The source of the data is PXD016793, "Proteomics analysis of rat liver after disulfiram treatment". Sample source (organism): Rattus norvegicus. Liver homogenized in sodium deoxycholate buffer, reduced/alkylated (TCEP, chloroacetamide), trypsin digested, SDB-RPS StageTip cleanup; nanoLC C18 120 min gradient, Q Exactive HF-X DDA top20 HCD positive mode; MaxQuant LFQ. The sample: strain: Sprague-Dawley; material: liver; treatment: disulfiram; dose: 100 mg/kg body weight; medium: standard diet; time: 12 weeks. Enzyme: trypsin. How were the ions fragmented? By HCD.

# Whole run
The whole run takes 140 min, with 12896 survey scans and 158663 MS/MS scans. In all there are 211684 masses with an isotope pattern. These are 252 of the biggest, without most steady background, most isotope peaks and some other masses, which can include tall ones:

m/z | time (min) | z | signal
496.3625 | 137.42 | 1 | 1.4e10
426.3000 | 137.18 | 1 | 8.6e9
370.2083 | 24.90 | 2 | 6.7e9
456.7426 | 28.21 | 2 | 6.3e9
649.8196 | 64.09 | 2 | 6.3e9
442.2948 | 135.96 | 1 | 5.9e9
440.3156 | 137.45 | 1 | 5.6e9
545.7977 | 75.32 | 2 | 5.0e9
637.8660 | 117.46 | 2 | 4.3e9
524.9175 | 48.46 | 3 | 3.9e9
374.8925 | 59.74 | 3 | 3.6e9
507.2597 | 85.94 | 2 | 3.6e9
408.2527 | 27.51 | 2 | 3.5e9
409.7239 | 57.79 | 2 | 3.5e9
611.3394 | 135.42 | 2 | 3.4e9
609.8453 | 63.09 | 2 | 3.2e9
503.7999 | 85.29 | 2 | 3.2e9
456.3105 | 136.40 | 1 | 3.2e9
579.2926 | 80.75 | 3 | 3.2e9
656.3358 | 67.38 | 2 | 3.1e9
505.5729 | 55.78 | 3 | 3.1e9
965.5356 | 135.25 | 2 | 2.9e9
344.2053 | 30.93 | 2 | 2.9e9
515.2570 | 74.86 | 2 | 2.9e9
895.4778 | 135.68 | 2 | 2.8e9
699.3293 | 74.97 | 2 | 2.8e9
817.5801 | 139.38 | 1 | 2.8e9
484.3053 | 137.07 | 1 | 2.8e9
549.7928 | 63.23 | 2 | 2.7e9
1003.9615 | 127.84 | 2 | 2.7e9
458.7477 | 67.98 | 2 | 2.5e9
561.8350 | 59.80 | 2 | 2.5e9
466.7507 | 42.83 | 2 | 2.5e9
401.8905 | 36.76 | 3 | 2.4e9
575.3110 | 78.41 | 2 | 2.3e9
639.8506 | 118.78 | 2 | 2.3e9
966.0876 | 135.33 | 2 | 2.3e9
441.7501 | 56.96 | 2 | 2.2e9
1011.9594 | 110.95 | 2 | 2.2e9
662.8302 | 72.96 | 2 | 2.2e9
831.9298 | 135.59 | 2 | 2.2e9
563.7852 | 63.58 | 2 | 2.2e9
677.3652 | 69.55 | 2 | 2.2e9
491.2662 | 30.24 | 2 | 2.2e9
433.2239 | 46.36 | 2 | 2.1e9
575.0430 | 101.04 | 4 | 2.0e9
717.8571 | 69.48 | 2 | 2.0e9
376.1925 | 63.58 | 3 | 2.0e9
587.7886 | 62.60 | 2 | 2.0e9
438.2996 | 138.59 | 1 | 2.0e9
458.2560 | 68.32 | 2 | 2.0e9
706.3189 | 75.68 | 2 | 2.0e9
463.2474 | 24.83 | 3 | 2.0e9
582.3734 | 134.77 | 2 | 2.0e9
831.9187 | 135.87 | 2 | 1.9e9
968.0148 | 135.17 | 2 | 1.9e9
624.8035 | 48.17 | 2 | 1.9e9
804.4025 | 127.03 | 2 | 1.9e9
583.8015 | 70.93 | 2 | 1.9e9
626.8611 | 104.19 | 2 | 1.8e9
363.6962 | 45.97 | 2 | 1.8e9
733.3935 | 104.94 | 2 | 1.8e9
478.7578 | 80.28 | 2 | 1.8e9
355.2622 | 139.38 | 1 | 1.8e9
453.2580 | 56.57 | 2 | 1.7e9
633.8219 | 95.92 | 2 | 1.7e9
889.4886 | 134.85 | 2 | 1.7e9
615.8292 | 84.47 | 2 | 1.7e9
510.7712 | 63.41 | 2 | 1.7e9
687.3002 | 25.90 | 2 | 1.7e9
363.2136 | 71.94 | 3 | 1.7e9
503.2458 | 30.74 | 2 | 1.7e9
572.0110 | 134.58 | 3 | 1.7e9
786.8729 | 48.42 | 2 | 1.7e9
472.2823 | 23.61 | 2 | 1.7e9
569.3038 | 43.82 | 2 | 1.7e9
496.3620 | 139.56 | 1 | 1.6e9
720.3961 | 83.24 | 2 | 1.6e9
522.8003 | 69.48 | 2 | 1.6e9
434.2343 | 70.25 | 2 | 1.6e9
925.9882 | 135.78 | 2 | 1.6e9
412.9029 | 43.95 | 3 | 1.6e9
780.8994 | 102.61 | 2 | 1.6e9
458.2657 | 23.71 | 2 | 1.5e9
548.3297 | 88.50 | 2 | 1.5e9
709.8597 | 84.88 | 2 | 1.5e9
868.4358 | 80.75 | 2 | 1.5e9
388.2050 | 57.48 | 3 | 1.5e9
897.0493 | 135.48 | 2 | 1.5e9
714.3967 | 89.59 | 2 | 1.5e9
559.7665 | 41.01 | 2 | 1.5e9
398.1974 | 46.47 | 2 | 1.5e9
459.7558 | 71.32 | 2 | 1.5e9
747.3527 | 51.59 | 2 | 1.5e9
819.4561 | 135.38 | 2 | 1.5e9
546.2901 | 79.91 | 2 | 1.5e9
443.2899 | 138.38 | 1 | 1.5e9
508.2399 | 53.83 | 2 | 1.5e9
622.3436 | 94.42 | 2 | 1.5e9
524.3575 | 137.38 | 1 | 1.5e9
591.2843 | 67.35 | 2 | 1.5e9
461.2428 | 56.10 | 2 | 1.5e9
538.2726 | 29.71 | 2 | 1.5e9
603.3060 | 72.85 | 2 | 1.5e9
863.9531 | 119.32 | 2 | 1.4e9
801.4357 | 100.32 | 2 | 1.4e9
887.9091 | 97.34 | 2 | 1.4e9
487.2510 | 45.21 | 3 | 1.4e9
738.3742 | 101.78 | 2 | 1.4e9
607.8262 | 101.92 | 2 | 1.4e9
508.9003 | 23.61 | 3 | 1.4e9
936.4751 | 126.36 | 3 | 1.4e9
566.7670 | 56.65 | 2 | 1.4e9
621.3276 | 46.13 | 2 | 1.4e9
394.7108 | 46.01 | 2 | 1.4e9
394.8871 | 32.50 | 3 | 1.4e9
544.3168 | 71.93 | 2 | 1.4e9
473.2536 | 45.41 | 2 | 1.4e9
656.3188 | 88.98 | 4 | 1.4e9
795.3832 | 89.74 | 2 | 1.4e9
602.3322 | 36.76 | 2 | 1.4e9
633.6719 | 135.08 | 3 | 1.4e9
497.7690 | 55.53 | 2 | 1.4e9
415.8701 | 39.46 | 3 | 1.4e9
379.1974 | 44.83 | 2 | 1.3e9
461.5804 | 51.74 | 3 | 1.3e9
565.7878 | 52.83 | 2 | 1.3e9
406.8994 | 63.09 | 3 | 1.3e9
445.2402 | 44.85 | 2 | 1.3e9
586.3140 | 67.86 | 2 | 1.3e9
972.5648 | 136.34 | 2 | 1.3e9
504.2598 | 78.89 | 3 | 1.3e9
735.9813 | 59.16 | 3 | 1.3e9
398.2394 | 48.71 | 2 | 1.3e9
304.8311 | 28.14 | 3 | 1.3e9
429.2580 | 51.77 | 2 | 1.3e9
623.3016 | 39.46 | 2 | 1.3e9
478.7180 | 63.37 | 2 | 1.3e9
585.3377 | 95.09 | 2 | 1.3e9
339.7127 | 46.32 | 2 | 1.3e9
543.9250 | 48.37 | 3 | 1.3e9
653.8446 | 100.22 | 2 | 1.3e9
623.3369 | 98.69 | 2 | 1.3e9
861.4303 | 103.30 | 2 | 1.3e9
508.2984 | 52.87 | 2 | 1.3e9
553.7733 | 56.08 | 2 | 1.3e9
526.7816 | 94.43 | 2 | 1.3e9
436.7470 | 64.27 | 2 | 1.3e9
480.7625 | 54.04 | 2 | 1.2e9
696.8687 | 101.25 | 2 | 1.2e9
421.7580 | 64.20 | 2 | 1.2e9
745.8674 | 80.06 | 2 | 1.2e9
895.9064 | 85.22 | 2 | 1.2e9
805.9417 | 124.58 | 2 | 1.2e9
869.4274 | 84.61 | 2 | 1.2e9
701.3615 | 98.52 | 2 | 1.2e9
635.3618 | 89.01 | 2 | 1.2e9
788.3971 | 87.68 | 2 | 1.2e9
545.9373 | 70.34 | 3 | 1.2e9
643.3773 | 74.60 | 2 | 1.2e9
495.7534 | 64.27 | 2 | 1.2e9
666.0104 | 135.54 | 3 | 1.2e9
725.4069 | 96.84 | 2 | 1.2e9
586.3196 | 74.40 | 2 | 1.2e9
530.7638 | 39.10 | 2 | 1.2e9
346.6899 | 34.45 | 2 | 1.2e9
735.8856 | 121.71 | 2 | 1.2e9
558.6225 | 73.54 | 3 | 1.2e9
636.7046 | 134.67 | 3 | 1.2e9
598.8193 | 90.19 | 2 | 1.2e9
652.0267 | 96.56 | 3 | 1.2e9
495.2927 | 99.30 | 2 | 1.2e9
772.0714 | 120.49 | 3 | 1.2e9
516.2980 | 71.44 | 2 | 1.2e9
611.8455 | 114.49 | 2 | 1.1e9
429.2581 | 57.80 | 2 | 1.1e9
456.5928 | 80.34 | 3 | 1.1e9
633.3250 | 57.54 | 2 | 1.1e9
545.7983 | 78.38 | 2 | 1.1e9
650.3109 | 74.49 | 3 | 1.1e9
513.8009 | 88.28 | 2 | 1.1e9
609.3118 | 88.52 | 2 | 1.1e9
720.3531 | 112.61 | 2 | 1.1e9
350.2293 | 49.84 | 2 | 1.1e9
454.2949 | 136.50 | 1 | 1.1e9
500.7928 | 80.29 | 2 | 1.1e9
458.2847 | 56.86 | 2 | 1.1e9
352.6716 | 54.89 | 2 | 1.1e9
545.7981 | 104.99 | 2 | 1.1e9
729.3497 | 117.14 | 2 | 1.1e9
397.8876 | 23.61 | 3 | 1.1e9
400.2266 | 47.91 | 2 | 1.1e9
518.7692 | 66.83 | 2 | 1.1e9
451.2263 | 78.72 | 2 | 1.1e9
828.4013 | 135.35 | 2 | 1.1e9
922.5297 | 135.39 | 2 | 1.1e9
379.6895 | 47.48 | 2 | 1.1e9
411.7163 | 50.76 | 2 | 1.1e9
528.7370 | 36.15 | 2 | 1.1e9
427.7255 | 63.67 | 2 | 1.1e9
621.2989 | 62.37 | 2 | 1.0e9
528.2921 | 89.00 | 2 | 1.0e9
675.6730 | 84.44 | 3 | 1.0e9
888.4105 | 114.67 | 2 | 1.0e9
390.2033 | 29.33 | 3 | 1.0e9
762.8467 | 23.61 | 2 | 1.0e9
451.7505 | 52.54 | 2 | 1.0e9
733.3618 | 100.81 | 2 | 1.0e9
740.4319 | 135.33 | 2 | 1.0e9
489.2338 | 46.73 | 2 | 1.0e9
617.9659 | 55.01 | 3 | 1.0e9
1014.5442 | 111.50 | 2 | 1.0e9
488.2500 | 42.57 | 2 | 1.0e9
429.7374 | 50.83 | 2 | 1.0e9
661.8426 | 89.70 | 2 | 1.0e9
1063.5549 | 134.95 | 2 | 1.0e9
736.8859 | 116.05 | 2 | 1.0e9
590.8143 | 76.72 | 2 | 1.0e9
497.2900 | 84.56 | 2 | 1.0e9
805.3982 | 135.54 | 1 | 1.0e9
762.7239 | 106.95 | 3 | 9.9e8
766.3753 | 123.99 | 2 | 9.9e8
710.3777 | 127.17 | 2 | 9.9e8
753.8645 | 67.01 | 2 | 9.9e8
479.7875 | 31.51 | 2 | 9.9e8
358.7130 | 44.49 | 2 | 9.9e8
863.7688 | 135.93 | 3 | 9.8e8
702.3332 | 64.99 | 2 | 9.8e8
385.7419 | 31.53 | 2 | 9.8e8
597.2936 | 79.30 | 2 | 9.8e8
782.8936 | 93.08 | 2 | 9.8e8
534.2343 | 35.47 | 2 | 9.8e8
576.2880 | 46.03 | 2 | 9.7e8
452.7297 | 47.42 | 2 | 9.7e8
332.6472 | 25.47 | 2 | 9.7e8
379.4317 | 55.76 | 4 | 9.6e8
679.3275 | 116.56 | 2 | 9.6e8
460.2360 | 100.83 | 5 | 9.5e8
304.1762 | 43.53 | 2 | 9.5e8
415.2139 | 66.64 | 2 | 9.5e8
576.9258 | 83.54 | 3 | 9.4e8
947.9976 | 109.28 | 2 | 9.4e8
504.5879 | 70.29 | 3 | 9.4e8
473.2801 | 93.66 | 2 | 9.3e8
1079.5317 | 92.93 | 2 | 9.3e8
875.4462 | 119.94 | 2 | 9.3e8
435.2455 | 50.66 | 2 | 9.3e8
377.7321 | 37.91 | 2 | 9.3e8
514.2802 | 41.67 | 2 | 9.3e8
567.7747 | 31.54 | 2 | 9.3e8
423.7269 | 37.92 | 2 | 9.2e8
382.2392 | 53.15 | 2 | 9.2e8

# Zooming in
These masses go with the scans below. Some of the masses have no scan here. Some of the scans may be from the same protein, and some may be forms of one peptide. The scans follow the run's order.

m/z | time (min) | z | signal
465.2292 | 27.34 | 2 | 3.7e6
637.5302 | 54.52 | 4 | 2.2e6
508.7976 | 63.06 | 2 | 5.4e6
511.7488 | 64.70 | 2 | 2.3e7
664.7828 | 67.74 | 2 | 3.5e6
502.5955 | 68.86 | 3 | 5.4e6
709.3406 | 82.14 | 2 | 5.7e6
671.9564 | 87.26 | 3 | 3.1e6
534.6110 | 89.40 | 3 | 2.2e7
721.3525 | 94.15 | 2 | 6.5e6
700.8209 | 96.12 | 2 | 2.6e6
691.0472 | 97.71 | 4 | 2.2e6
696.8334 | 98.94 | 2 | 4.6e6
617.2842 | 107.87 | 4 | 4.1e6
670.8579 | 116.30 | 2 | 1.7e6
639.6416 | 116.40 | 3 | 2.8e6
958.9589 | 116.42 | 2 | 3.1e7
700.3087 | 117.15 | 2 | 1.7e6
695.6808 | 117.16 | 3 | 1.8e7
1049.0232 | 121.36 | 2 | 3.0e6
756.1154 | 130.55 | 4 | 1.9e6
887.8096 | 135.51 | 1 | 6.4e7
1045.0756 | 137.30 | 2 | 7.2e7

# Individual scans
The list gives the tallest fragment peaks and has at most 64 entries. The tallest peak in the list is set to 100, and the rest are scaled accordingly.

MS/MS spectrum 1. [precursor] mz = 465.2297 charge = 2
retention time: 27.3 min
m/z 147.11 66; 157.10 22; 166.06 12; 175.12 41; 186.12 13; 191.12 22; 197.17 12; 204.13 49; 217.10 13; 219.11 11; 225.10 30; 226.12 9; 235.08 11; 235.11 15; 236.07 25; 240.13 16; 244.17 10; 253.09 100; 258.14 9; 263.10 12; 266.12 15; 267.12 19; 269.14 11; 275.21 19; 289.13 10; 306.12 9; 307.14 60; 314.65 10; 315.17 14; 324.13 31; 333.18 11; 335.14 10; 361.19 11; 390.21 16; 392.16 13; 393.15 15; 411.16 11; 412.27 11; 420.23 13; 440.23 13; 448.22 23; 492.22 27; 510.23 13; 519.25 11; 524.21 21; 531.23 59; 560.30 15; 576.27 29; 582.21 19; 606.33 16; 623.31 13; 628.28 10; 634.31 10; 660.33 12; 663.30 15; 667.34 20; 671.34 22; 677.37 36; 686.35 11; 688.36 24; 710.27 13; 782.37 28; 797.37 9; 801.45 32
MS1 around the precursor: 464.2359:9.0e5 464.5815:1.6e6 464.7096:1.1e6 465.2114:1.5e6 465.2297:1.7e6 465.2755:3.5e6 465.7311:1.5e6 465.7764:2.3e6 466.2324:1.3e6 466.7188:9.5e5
Peptide: DHASVIC[Carbamidomethyl]K, 99%
From: Scavenger receptor cysteine-rich type 1 protein M130 (Cd163, A0A0G2JVY2)
Peak labels: y1 147.11; a2 225.10; b2-18 235.08; int ASV-18 240.13; b2 253.09; int ASV 258.14; y2-18 289.13; b3-18 306.12; y2 307.14; b3 324.13; b4-18 393.15; b4 411.16; y3 420.23; b5-18 492.22; b5 510.23; y5 606.33; b6 623.31; y6-17 660.33; y6 677.37

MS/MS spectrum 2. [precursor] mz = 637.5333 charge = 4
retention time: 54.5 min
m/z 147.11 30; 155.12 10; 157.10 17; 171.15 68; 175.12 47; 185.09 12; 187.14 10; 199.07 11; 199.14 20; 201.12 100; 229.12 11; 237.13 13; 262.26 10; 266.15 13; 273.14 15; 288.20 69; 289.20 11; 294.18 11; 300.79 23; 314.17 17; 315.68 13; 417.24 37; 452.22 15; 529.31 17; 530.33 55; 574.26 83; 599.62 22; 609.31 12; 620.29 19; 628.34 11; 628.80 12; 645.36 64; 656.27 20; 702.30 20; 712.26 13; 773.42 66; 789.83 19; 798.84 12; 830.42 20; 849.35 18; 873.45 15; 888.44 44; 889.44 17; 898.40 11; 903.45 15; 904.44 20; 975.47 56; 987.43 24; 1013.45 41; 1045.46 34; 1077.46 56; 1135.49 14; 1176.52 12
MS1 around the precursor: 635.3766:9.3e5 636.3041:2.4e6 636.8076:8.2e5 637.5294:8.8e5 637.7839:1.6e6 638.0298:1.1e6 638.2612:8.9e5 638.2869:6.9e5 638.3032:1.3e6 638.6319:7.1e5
Peptide: HYC[Carbamidomethyl]NHKEDAGVTC[Carbamidomethyl]SDGADLELR, 99%
From: Scavenger receptor cysteine-rich type 1 protein M130 (Cd163, A0A0G2JVY2)
Peak labels: y1 175.12; a2 273.14; y2 288.20; y3 417.24; y4 530.33; y5 645.36; b5 712.26; y7 773.42; y8 888.44; y9 975.47

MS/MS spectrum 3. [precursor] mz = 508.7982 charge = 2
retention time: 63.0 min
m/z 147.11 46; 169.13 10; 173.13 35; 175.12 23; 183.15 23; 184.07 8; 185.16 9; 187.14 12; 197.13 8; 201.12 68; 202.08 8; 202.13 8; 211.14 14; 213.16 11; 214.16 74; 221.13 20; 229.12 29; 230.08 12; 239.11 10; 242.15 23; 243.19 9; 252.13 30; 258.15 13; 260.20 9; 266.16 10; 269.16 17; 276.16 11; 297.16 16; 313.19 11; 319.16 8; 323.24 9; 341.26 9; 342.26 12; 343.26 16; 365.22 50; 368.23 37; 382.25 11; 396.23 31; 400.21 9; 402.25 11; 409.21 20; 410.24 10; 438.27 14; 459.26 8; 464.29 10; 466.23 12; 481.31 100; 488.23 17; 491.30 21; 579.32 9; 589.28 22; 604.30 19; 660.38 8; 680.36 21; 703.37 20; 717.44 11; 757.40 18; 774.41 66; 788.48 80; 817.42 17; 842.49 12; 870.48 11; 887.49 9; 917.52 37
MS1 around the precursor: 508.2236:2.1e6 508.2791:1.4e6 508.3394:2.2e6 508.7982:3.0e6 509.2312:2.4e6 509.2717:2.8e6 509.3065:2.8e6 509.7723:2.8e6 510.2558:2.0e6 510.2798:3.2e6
Peptide: VEAGRPFIK, 95%
From: Short/branched chain specific acyl-CoA dehydrogenase, mitochondrial (Acadsb, P70584)
Peak labels: y1 147.11; a2 201.12; b2 229.12; y2 260.20; b6-17^2 297.16; y8^2 459.26; y6 717.44; b7 757.40; y7 788.48; a8 842.49; b8 870.48; y8 917.52

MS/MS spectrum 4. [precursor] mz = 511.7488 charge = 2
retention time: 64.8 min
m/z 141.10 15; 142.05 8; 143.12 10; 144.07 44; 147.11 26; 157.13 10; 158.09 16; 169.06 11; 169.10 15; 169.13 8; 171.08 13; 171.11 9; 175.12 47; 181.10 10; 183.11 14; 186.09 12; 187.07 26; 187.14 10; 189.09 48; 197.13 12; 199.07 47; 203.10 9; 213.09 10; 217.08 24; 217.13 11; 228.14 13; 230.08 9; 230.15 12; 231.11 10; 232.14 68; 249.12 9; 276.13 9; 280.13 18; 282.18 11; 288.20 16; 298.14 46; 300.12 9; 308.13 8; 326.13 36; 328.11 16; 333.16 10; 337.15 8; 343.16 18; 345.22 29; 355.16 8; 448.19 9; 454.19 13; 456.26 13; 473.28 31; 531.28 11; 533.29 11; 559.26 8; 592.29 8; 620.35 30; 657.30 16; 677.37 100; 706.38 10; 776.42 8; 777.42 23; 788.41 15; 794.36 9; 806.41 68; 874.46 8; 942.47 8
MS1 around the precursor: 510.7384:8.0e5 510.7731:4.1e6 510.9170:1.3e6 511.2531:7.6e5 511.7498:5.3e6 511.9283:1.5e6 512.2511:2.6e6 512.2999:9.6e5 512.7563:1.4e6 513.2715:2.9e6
Peptide: DTEGFQIGR, 99%
From: Short/branched chain specific acyl-CoA dehydrogenase, mitochondrial (Acadsb, P70584)
Peak labels: int IG-28 143.12; y1-17 158.09; int EG-18 169.06; int IG 171.11; y1 175.12; int EG 187.07; a2 189.09; b2-18 199.07; b2 217.08; y2 232.14; int FQ 276.13; b3-18 328.11; int GFQ 333.16; y3 345.22; y4-17 456.26; y4 473.28; y5 620.35; y6 677.37; y7-18 788.41; y7 806.41

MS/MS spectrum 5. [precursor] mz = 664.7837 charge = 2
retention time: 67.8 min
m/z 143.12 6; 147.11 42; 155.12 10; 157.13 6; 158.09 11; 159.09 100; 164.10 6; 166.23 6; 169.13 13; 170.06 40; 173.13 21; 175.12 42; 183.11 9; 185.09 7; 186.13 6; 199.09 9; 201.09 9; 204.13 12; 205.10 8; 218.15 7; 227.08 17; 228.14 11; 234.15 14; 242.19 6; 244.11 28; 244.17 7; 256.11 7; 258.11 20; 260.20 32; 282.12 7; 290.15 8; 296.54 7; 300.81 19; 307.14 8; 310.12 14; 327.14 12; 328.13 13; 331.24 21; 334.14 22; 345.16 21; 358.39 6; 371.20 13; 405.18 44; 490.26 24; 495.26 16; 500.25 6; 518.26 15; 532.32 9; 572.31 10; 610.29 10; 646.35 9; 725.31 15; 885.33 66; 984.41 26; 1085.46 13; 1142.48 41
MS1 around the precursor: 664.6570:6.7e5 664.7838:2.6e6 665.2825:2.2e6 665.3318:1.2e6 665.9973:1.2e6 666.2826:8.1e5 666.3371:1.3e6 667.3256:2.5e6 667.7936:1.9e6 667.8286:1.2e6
Peptide: WGTVC[Carbamidomethyl]DDNFSK, 99%
From: Scavenger receptor cysteine-rich type 1 protein M130 (Cd163, A0A0G2JVY2)
Peak labels: y1 147.11; imm W 159.09; y2 234.15; b2 244.11; b3-18 327.14; b3 345.16; y4 495.26; y5 610.29; y6 725.31; y7 885.33; y8 984.41; y9 1085.46; y10 1142.48

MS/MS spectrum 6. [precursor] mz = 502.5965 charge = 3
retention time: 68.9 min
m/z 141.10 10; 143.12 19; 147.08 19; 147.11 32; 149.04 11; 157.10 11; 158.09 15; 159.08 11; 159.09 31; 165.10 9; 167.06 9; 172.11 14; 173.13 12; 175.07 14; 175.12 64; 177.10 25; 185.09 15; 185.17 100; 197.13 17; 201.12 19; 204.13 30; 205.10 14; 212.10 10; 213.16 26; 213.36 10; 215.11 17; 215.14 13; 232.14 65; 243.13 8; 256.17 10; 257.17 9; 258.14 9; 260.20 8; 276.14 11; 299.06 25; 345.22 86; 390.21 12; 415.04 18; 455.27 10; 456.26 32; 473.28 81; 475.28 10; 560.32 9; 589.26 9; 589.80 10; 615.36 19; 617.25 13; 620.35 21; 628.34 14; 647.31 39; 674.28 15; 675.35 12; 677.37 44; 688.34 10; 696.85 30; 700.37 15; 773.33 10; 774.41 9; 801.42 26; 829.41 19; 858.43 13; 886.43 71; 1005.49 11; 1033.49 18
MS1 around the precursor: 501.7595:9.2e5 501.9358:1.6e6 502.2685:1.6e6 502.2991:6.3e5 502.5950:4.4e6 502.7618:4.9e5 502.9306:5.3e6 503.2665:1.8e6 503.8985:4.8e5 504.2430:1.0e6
Compared with scan 4, this peptide measures about 483.28 Da heavier. Recurring here: that scan's y1, y2, y3, y4, y5 and y6. Shifted by that mass: that scan's b2 to 700.37 (b6 here).
Peptide: LVDRDTEGFQIGR, 99%
From: Short/branched chain specific acyl-CoA dehydrogenase, mitochondrial (Acadsb, P70584)
Peak labels: y1-17 158.09; y1 175.12; int GF-28 177.10; a2 185.17; int GF 205.10; b2 213.16; y2-17 215.11; y2 232.14; int FQ 276.14; y3 345.22; y4-18 455.27; y4-17 456.26; y4 473.28; y10^2 589.80; y5 620.35; y11^2 647.31; y6 677.37; y12-17^2 688.34; y12^2 696.85; b6 700.37; b7 829.41; b8 886.43; b9 1033.49

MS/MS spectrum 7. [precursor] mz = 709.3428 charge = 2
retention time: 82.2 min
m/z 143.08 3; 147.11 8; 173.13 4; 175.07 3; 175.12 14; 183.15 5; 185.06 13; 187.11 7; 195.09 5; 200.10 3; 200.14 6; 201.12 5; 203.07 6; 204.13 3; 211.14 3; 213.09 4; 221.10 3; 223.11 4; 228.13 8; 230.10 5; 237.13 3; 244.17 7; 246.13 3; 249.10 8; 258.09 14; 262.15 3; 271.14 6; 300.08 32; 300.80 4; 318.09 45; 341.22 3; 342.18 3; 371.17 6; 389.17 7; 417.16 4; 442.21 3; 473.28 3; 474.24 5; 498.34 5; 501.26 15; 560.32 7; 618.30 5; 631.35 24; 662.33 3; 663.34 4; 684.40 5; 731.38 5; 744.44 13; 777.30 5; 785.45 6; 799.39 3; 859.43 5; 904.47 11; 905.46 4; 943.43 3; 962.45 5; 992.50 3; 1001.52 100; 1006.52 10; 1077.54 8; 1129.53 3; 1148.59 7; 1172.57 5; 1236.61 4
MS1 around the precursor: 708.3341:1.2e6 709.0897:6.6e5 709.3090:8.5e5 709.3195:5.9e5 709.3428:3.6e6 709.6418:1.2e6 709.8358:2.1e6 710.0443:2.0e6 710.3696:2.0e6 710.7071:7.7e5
Peptide: DSDVPC[Carbamidomethyl]IASGQLR, 99%
From: Scavenger receptor cysteine-rich type 1 protein M130 (Cd163, A0A0G2JVY2)
Peak labels: a2 175.07; y1 175.12; b2-18 185.06; b2 203.07; int PC[Carbamidomethyl]-28 230.10; int PC[Carbamidomethyl] 258.09; b3-18 300.08; b3 318.09; a4 389.17; b4 417.16; int PC[Carbamidomethyl]IA 442.21; y4 473.28; y9^2 501.26; y5 560.32; y6 631.35; y7 744.44; y8 904.47; y9 1001.52

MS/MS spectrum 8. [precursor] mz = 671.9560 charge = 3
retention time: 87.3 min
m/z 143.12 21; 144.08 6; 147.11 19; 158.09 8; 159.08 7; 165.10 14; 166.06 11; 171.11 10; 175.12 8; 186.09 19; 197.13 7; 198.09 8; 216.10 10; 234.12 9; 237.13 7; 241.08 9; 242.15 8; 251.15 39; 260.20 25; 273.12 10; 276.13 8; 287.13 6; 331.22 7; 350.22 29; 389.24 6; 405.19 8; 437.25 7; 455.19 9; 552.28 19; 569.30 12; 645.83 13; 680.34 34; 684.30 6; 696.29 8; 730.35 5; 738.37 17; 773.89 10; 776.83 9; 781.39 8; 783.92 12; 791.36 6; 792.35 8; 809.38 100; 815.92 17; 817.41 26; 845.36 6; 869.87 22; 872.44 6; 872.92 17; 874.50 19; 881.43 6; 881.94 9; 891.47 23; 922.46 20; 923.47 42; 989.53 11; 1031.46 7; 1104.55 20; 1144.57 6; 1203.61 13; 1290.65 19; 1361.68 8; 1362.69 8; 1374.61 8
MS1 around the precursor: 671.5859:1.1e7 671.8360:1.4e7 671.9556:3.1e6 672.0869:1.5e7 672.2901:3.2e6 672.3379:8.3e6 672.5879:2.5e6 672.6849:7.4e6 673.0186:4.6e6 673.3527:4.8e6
Peptide: FQGEWGTVC[Carbamidomethyl]DDSWDRR, 90%
From: Scavenger receptor cysteine-rich type 1 protein M130 (Cd163, A0A0G2JVY2)
Peak labels: y1-17 158.09; y1 175.12; b2 276.13; y2 331.22; y12^2 776.83; y14^2 869.87

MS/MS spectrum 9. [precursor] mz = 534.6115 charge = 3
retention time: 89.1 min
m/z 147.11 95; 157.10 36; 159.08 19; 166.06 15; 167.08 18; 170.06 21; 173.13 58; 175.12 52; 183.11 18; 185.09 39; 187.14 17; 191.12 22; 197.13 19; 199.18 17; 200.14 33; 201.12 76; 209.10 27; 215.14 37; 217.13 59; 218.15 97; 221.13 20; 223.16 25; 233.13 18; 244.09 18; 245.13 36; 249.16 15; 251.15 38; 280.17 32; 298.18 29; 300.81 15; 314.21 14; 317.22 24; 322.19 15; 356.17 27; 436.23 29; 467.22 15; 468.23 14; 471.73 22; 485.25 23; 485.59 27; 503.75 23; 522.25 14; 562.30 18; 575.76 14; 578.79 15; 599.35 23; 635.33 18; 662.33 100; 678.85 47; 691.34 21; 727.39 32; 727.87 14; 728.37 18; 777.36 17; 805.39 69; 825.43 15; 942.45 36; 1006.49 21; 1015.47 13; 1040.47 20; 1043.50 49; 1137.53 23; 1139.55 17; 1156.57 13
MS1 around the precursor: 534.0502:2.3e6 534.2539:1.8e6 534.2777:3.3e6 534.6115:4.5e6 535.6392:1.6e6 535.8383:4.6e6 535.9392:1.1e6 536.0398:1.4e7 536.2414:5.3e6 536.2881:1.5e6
Peptide: FPSLLTHNENMVAK selected as M+1, 90%
From: Large ribosomal subunit protein uL1 (Rpl10a, P62907)
Peak labels: y1 147.11; int PS-28 157.10; int PS-18 167.08; int PS 185.09; int LT-28 187.14; int LT-18 197.13; y2-18 200.14; y2-17 201.12; int LT 215.14; a2 217.13; y2 218.15; int NE 244.09; b2 245.13; int PSL-18 280.17; int PSL 298.18; int SLL 314.21; y3 317.22; y8^2 471.73; y13^3 485.25; y13^3 13C 485.59; y9^2 522.25; y5 562.30; y10^2 578.79; y11^2 635.33; y12^2 678.85; y6 691.34; y13^2 727.39; y7 805.39; y8 942.45; y9 1043.50; y10-17 1139.55; y10 1156.57

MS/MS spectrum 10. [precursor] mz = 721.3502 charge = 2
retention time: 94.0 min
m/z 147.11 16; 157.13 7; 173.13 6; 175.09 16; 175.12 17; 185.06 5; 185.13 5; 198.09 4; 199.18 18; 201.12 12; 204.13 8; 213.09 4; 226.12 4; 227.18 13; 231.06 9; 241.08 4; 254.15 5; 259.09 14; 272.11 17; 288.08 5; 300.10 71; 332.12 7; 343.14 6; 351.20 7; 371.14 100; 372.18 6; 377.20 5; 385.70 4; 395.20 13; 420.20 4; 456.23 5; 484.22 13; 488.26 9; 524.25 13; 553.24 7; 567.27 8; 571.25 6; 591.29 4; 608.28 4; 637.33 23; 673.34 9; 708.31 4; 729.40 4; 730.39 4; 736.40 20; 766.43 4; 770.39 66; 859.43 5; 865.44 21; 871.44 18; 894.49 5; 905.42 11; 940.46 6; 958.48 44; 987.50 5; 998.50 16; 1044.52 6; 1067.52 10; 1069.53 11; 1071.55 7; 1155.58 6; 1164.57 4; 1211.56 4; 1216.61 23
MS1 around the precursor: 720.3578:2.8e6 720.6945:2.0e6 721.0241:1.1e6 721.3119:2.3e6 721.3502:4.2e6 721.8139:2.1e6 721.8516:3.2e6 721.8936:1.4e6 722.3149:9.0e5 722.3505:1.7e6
Peptide: C[Pyro-carbamidomethyl]GVALSTPGGAHFGK, 70%
From: Scavenger receptor cysteine-rich type 1 protein M130 (Cd163, A0A0G2JVY2), if the peptide is right
Peak labels: y1 147.11; int AL-28 157.13; int LS-28 173.13; int AL 185.13; int LS 201.12; y2 204.13; a3 272.11; b3 300.10; a4 343.14; y3 351.20; b4 371.14; y8^2 385.70; int PGGAH 420.20; a5 456.23; b5 484.22; y4 488.26; b6-18 553.24; int PGGAHF 567.27; b6 571.25; y7 673.34; y8 770.39; y9 871.44; y10-18 940.46; y10 958.48; y11 1071.55

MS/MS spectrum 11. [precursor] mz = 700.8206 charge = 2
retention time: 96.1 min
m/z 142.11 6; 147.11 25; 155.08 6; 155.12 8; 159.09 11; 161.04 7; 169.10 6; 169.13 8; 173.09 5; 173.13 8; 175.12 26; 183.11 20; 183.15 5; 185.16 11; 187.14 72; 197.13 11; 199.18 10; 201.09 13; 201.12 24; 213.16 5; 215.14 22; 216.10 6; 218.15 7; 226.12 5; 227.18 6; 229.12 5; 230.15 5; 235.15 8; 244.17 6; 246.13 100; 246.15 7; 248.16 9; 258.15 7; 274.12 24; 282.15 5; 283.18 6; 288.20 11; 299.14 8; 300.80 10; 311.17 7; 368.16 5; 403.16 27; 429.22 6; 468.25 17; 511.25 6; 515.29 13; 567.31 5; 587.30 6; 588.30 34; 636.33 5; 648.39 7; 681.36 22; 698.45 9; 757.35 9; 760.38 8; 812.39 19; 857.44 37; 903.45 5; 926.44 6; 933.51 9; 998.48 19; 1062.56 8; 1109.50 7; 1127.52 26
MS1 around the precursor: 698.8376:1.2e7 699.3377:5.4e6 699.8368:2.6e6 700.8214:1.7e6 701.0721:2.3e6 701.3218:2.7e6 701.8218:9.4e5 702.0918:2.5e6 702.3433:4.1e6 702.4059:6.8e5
Peptide: C[Carbamidomethyl]IEWMGGVGYTK, 99%
From: Short/branched chain specific acyl-CoA dehydrogenase, mitochondrial (Acadsb, P70584)
Peak labels: y1 147.11; imm W 159.09; y2-18 230.15; a2 246.13; y2 248.16; b2 274.12; b3 403.16; int IEW 429.22; y4 468.25; y5 567.31; y7 681.36; y8 812.39; y9 998.48; y10 1127.52

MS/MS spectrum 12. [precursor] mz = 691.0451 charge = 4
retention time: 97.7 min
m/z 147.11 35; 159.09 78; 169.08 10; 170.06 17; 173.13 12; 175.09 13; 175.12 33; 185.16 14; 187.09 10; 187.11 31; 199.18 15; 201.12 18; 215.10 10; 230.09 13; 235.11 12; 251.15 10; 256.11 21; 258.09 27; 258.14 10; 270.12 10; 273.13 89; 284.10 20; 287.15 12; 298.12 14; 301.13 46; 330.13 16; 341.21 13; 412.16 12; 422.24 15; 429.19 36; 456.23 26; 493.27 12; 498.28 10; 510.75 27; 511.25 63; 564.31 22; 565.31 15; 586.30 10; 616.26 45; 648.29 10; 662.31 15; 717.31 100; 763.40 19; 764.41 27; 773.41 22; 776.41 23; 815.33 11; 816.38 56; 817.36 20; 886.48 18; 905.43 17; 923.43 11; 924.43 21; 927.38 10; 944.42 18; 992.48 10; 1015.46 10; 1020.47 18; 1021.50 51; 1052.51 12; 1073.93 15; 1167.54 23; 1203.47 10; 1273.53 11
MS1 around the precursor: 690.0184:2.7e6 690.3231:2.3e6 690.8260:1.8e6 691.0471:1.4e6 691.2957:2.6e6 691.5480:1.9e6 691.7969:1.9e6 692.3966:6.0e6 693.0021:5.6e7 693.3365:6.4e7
Peptide: NWQWGGLSC[Carbamidomethyl]DHFEEAQVTC[Carbamidomethyl]SGHR, 90%
From: Scavenger receptor cysteine-rich type 1 protein M130 (Cd163, A0A0G2JVY2)
Peak labels: imm W 159.09; y1 175.12; int GLS 258.14; a2 273.13; b2-17 284.10; b2 301.13; int EEA 330.13; b3-17 412.16; b3 429.19; y4 456.23; y5 616.26; y6 717.31; y7 816.38; y8 944.42; y9 1015.46; y11 1273.53

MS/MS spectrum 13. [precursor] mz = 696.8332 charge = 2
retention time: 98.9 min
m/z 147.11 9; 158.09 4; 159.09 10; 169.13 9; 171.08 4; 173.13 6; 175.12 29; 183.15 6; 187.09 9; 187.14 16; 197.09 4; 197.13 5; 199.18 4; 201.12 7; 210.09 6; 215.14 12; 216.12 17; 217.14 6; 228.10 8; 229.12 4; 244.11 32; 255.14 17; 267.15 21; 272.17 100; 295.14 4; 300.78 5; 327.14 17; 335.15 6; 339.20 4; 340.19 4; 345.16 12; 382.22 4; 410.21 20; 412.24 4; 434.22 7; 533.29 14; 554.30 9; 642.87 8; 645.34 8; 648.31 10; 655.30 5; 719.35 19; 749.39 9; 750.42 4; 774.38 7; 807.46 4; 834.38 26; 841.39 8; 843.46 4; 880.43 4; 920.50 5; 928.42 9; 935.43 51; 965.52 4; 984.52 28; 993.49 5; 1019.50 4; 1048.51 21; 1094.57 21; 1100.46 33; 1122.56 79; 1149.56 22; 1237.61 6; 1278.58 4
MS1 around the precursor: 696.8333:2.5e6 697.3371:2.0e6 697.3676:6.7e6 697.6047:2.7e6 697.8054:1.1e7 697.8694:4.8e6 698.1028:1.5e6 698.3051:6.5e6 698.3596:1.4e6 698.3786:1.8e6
Peptide: GWTLTDADVVC[Carbamidomethyl]R, 99%
From: Scavenger receptor cysteine-rich type 1 protein M130 (Cd163, A0A0G2JVY2)
Peak labels: y1-17 158.09; imm W 159.09; y1 175.12; a2 216.12; b2 244.11; b3-18 327.14; y2 335.15; b3 345.16; y3 434.22; y4 533.29; y5 648.31; y6 719.35; y7 834.38; y8 935.43; y9 1048.51; y10 1149.56

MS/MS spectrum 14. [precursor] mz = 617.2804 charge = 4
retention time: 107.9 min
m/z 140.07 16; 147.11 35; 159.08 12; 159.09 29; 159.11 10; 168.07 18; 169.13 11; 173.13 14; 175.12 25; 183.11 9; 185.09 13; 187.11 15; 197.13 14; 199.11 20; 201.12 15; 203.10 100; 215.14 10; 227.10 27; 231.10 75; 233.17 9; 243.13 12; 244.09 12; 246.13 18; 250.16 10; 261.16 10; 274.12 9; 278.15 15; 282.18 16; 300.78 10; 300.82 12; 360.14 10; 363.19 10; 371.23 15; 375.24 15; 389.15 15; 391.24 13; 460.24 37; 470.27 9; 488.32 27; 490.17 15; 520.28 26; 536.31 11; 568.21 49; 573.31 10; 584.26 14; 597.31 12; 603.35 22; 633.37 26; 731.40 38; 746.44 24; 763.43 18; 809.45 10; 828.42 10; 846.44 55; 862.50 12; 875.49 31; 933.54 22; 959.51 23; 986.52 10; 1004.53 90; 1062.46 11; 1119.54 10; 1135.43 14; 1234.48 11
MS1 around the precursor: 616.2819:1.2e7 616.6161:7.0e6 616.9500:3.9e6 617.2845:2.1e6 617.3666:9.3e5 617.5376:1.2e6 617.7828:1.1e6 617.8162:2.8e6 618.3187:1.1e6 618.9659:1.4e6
Peptide: HNC[Carbamidomethyl]DHAEDVGVIC[Carbamidomethyl]LDGADLSLR, 90%
From: Scavenger receptor cysteine-rich type 1 protein M130 (Cd163, A0A0G2JVY2)
Peak labels: y1 175.12; int DGA 244.09; b9^3 360.14; y3 375.24; y4 488.32; b8^2 490.17; b10^2 568.21; y5 603.35; y7 731.40; y8-18 828.42; y8 846.44; y9 959.51; y10 1119.54; b10 1135.43; b11 1234.48

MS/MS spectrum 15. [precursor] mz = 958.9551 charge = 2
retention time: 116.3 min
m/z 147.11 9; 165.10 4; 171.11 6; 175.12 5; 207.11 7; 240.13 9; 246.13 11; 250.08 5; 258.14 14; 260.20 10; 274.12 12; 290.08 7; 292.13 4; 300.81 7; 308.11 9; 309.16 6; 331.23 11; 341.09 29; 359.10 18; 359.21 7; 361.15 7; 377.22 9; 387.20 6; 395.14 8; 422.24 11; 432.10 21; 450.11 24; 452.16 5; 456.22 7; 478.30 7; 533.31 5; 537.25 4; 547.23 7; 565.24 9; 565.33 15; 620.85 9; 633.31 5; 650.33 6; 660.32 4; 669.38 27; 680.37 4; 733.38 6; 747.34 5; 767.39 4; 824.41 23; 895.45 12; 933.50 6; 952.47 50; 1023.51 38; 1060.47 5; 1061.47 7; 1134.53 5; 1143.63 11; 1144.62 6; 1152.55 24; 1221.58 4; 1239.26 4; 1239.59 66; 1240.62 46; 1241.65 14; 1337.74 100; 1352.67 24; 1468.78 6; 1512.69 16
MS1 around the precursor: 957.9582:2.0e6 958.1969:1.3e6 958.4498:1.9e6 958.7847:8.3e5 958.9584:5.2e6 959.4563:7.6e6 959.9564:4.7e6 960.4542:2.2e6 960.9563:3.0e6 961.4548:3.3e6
Peptide: LGSFC[Carbamidomethyl]LSEAGAGSDSFALK, 99%
From: Short/branched chain specific acyl-CoA dehydrogenase, mitochondrial (Acadsb, P70584)
Peak labels: y1 147.11; b2 171.11; b3-18 240.13; int C[Carbamidomethyl]L-28 246.13; b3 258.14; y2 260.20; int C[Carbamidomethyl]L 274.12; int GSF 292.13; int FC[Carbamidomethyl] 308.11; y3 331.23; int C[Carbamidomethyl]LS 361.15; b4-18 387.20; int SFC[Carbamidomethyl] 395.14; int GSFC[Carbamidomethyl] 452.16; y4 478.30; a5 537.25; b5-18 547.23; b5 565.24; y5 565.33; b6-18 660.32; y6 680.37; y7 767.39; y8 824.41; y9 895.45; y10 952.47; y11 1023.51; y12 1152.55; y13-18 1221.58; y13 1239.59; y14 1352.67; y15 1512.69

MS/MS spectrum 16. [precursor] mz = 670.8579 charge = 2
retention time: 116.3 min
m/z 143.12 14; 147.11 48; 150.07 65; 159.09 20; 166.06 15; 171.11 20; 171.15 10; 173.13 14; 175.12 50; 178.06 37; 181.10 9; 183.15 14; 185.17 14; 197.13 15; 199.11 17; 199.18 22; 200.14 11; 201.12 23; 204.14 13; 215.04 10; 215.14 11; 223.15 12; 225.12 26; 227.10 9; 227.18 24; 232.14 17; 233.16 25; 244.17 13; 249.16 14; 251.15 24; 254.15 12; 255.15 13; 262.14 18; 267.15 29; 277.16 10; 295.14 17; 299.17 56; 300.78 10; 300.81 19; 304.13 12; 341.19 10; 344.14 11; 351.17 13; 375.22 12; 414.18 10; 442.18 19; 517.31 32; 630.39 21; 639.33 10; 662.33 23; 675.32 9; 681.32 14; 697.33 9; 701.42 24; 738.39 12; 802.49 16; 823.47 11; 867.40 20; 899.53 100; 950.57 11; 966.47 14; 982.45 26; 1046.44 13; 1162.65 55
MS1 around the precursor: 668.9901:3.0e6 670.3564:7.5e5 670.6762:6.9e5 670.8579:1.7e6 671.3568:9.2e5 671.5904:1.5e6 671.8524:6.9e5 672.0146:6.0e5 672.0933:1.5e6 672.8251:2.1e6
Peptide: [Gln->pyro-Glu]-QLGC[Carbamidomethyl]PTAITAIGR, 90%
From: Scavenger receptor cysteine-rich type 1 protein M130 (Cd163, A0A0G2JVY2)
Peak labels: y1 175.12; a2 197.13; b2 225.12; y2 232.14; a3 254.15; b4 442.18; y5 517.31; y6 630.39; y7 701.42; y9 899.53

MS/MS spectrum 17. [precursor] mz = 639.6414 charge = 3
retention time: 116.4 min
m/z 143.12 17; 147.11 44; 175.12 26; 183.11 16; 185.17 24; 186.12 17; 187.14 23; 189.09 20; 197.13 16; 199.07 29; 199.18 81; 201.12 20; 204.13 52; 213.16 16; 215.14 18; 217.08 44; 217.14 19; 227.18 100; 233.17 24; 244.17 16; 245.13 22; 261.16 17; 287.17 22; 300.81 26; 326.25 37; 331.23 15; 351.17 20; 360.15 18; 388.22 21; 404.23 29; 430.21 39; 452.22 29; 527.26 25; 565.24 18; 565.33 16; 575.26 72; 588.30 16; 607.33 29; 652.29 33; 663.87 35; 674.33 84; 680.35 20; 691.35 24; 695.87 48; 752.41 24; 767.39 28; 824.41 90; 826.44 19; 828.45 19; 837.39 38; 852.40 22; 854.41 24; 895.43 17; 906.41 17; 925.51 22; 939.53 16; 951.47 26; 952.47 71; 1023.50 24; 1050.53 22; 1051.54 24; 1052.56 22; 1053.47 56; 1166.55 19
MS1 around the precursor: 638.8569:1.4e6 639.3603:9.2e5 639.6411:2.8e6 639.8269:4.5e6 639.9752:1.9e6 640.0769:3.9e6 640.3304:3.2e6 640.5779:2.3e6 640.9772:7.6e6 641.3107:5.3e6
The same neutral mass as scan 15, in a different charge state and at about the same time. Shared peaks include scan 15's y3, y5, y6, y7, y8, y9, y10 and y11.
Peptide: LGSFC[Carbamidomethyl]LSEAGAGSDSFALK, 99%
From: Short/branched chain specific acyl-CoA dehydrogenase, mitochondrial (Acadsb, P70584)
Peak labels: a2 143.12; y1 147.11; y3 331.23; b5 565.24; y5 565.33; y6 680.35; y7 767.39; y8 824.41; y9 895.43; y10 952.47; y11 1023.50
Further peaks fit a co-eluting peptide: KWDPFYSEILGRPTTLAETM[Oxidation]GK, charge 4, m/z 639.83; its peaks: y2 204.13; y3 351.17; b3 430.21; y4 452.22; y6 652.29; b5 674.33; b6 837.39; b8 1053.47; b9 1166.55

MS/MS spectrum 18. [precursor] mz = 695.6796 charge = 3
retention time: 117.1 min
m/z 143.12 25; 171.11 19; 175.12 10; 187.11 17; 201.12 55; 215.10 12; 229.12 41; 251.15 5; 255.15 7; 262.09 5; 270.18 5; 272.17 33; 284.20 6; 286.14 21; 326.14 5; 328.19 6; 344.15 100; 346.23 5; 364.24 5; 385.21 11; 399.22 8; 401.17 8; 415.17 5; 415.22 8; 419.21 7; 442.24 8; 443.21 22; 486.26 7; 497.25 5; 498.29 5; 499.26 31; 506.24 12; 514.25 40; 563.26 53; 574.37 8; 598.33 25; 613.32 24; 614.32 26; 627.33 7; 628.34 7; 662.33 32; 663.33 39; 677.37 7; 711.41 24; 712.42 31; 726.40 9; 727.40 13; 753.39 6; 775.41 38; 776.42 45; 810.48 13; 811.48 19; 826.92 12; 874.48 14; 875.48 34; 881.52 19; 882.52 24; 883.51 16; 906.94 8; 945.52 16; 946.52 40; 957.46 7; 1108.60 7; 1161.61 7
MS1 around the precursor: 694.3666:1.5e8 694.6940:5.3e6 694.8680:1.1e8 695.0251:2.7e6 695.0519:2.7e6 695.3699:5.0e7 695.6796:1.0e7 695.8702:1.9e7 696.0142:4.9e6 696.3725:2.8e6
Peptide: GITC[Carbamidomethyl]FLVDRDTEGFQIGR selected as M+1, 80%
From: Short/branched chain specific acyl-CoA dehydrogenase, mitochondrial (Acadsb, P70584), if the peptide is right
Peak labels: a2 143.12; b2 171.11; y1 175.12; y6 677.37; y13^2 753.39; y14^2 826.92; y15^2 906.94; y16^2 957.46

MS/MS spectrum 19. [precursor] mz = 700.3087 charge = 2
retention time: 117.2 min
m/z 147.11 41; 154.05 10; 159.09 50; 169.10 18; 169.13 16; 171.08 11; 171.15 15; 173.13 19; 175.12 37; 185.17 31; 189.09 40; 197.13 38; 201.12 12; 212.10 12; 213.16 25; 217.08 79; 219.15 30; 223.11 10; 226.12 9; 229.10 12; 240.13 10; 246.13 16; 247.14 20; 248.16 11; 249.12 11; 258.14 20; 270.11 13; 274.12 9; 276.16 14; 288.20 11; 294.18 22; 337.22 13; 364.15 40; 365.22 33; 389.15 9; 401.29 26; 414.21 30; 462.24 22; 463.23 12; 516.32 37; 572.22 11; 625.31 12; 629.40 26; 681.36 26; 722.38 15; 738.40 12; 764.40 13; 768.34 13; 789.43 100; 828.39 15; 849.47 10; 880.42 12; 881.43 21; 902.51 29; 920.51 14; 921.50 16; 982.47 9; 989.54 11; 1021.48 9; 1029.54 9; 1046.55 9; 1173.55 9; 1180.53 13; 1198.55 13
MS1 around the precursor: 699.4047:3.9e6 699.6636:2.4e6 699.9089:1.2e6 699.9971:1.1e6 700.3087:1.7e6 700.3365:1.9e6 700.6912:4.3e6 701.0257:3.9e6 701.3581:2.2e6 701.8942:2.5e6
Peptide: no confident match

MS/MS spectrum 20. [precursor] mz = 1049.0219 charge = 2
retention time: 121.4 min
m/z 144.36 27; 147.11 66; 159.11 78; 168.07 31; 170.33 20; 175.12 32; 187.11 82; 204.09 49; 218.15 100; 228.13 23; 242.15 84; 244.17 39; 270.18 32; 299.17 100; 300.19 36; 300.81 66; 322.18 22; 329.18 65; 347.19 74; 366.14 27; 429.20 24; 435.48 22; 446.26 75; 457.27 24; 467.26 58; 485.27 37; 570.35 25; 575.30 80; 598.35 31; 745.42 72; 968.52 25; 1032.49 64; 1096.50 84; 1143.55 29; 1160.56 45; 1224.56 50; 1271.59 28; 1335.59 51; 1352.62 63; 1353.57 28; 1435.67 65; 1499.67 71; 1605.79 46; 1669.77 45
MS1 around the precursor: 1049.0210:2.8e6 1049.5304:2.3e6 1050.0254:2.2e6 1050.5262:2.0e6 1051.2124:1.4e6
Peptide: SVIQGLFQQGM[Oxidation]M[Oxidation]GIEVEAK, 99%
From: Short/branched chain specific acyl-CoA dehydrogenase, mitochondrial (Acadsb, P70584)
Peak labels: y1 147.11; a2 159.11; b2 187.11; y2 218.15; int IQ 242.15; int IQG 299.17; b3 300.19; y3-18 329.18; y3 347.19; y4 446.26; a5 457.27; b5-18 467.26; b5 485.27; y5 575.30; b6 598.35; b7 745.42; y10 1096.50; y11-64 1160.56; y11 1224.56; b12-17 1335.59; b12 1352.62; y13 1499.67; y15-64 1605.79; y15 1669.77

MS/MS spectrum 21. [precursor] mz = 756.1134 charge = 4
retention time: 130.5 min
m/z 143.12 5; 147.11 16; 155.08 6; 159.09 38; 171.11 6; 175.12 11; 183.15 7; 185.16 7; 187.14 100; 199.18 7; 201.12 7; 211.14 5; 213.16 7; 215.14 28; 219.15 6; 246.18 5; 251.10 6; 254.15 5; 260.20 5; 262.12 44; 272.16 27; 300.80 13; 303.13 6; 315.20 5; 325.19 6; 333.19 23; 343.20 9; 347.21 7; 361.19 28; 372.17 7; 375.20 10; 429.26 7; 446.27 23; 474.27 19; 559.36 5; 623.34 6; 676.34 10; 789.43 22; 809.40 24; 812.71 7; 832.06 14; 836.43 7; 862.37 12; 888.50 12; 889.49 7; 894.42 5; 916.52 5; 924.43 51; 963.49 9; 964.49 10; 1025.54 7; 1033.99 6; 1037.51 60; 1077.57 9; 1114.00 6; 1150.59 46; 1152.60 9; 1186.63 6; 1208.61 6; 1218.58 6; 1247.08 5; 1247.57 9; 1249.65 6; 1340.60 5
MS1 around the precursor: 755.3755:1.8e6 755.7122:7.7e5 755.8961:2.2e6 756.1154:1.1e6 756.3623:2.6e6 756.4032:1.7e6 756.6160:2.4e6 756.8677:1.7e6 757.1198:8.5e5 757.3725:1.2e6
Peptide: TLGAWGPLC[Carbamidomethyl]SSHWDIEDAHVLC[Carbamidomethyl]QQLK, 90%
From: Scavenger receptor cysteine-rich type 1 protein M130 (Cd163, A0A0G2JVY2)
Peak labels: y1 147.11; imm W 159.09; a2 187.14; b2 215.14; b3-18 254.15; y2 260.20; b3 272.16; a4 315.20; b4-18 325.19; b4 343.20; int GAWG 372.17; y5 676.34; y6 789.43; y20^3 812.71; y7 888.50; y8 1025.54; y20^2 1218.58; y21^2 1247.08

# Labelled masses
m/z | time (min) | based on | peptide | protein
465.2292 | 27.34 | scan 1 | DHASVIC[Carbamidomethyl]K | Cd163
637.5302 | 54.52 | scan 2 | HYC[Carbamidomethyl]NHKEDAGVTC[Carbamidomethyl]SDGADLELR | Cd163
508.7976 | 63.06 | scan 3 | VEAGRPFIK | Acadsb
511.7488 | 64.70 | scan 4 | DTEGFQIGR | Acadsb
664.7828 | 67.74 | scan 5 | WGTVC[Carbamidomethyl]DDNFSK | Cd163
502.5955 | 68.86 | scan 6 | LVDRDTEGFQIGR | Acadsb
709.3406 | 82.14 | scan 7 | DSDVPC[Carbamidomethyl]IASGQLR | Cd163
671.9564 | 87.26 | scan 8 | FQGEWGTVC[Carbamidomethyl]DDSWDRR | Cd163
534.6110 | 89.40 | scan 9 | FPSLLTHNENMVAK selected as M+1 | Rpl10a
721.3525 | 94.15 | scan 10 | C[Pyro-carbamidomethyl]GVALSTPGGAHFGK (uncertain) | Cd163, if the peptide is right
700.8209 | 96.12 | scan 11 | C[Carbamidomethyl]IEWMGGVGYTK | Acadsb
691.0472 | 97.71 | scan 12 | NWQWGGLSC[Carbamidomethyl]DHFEEAQVTC[Carbamidomethyl]SGHR | Cd163
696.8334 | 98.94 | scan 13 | GWTLTDADVVC[Carbamidomethyl]R | Cd163
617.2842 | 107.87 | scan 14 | HNC[Carbamidomethyl]DHAEDVGVIC[Carbamidomethyl]LDGADLSLR | Cd163
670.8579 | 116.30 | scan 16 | [Gln->pyro-Glu]-QLGC[Carbamidomethyl]PTAITAIGR | Cd163
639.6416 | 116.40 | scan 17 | LGSFC[Carbamidomethyl]LSEAGAGSDSFALK | Acadsb
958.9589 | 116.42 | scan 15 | LGSFC[Carbamidomethyl]LSEAGAGSDSFALK | Acadsb
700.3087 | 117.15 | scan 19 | unlabelled | -
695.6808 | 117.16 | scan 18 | GITC[Carbamidomethyl]FLVDRDTEGFQIGR selected as M+1 (uncertain) | Acadsb, if the peptide is right
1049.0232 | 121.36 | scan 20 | SVIQGLFQQGM[Oxidation]M[Oxidation]GIEVEAK | Acadsb
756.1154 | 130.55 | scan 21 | TLGAWGPLC[Carbamidomethyl]SSHWDIEDAHVLC[Carbamidomethyl]QQLK | Cd163
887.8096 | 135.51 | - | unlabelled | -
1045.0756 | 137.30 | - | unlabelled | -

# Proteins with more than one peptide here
- Scans 1, 2, 5, 7, 8, 12, 13, 14, 16 and 21: 10 peptides of Scavenger receptor cysteine-rich type 1 protein M130 (Cd163, A0A0G2JVY2). These scans cover residues 179-197, 245-266, 282-297, 305-317, 352-373, 400-411, 455-477, 601-626 and 710-722 of its 1151 residues. Scan 10 may belong here too.
- Scans 3, 4, 6, 11, 15, 17 and 20: 6 peptides of Short/branched chain specific acyl-CoA dehydrogenase, mitochondrial (Acadsb, P70584). These scans cover residues 92-110, 171-189, 236-248, 357-365 and 385-396 of its 432 residues. Scan 18 may belong here too.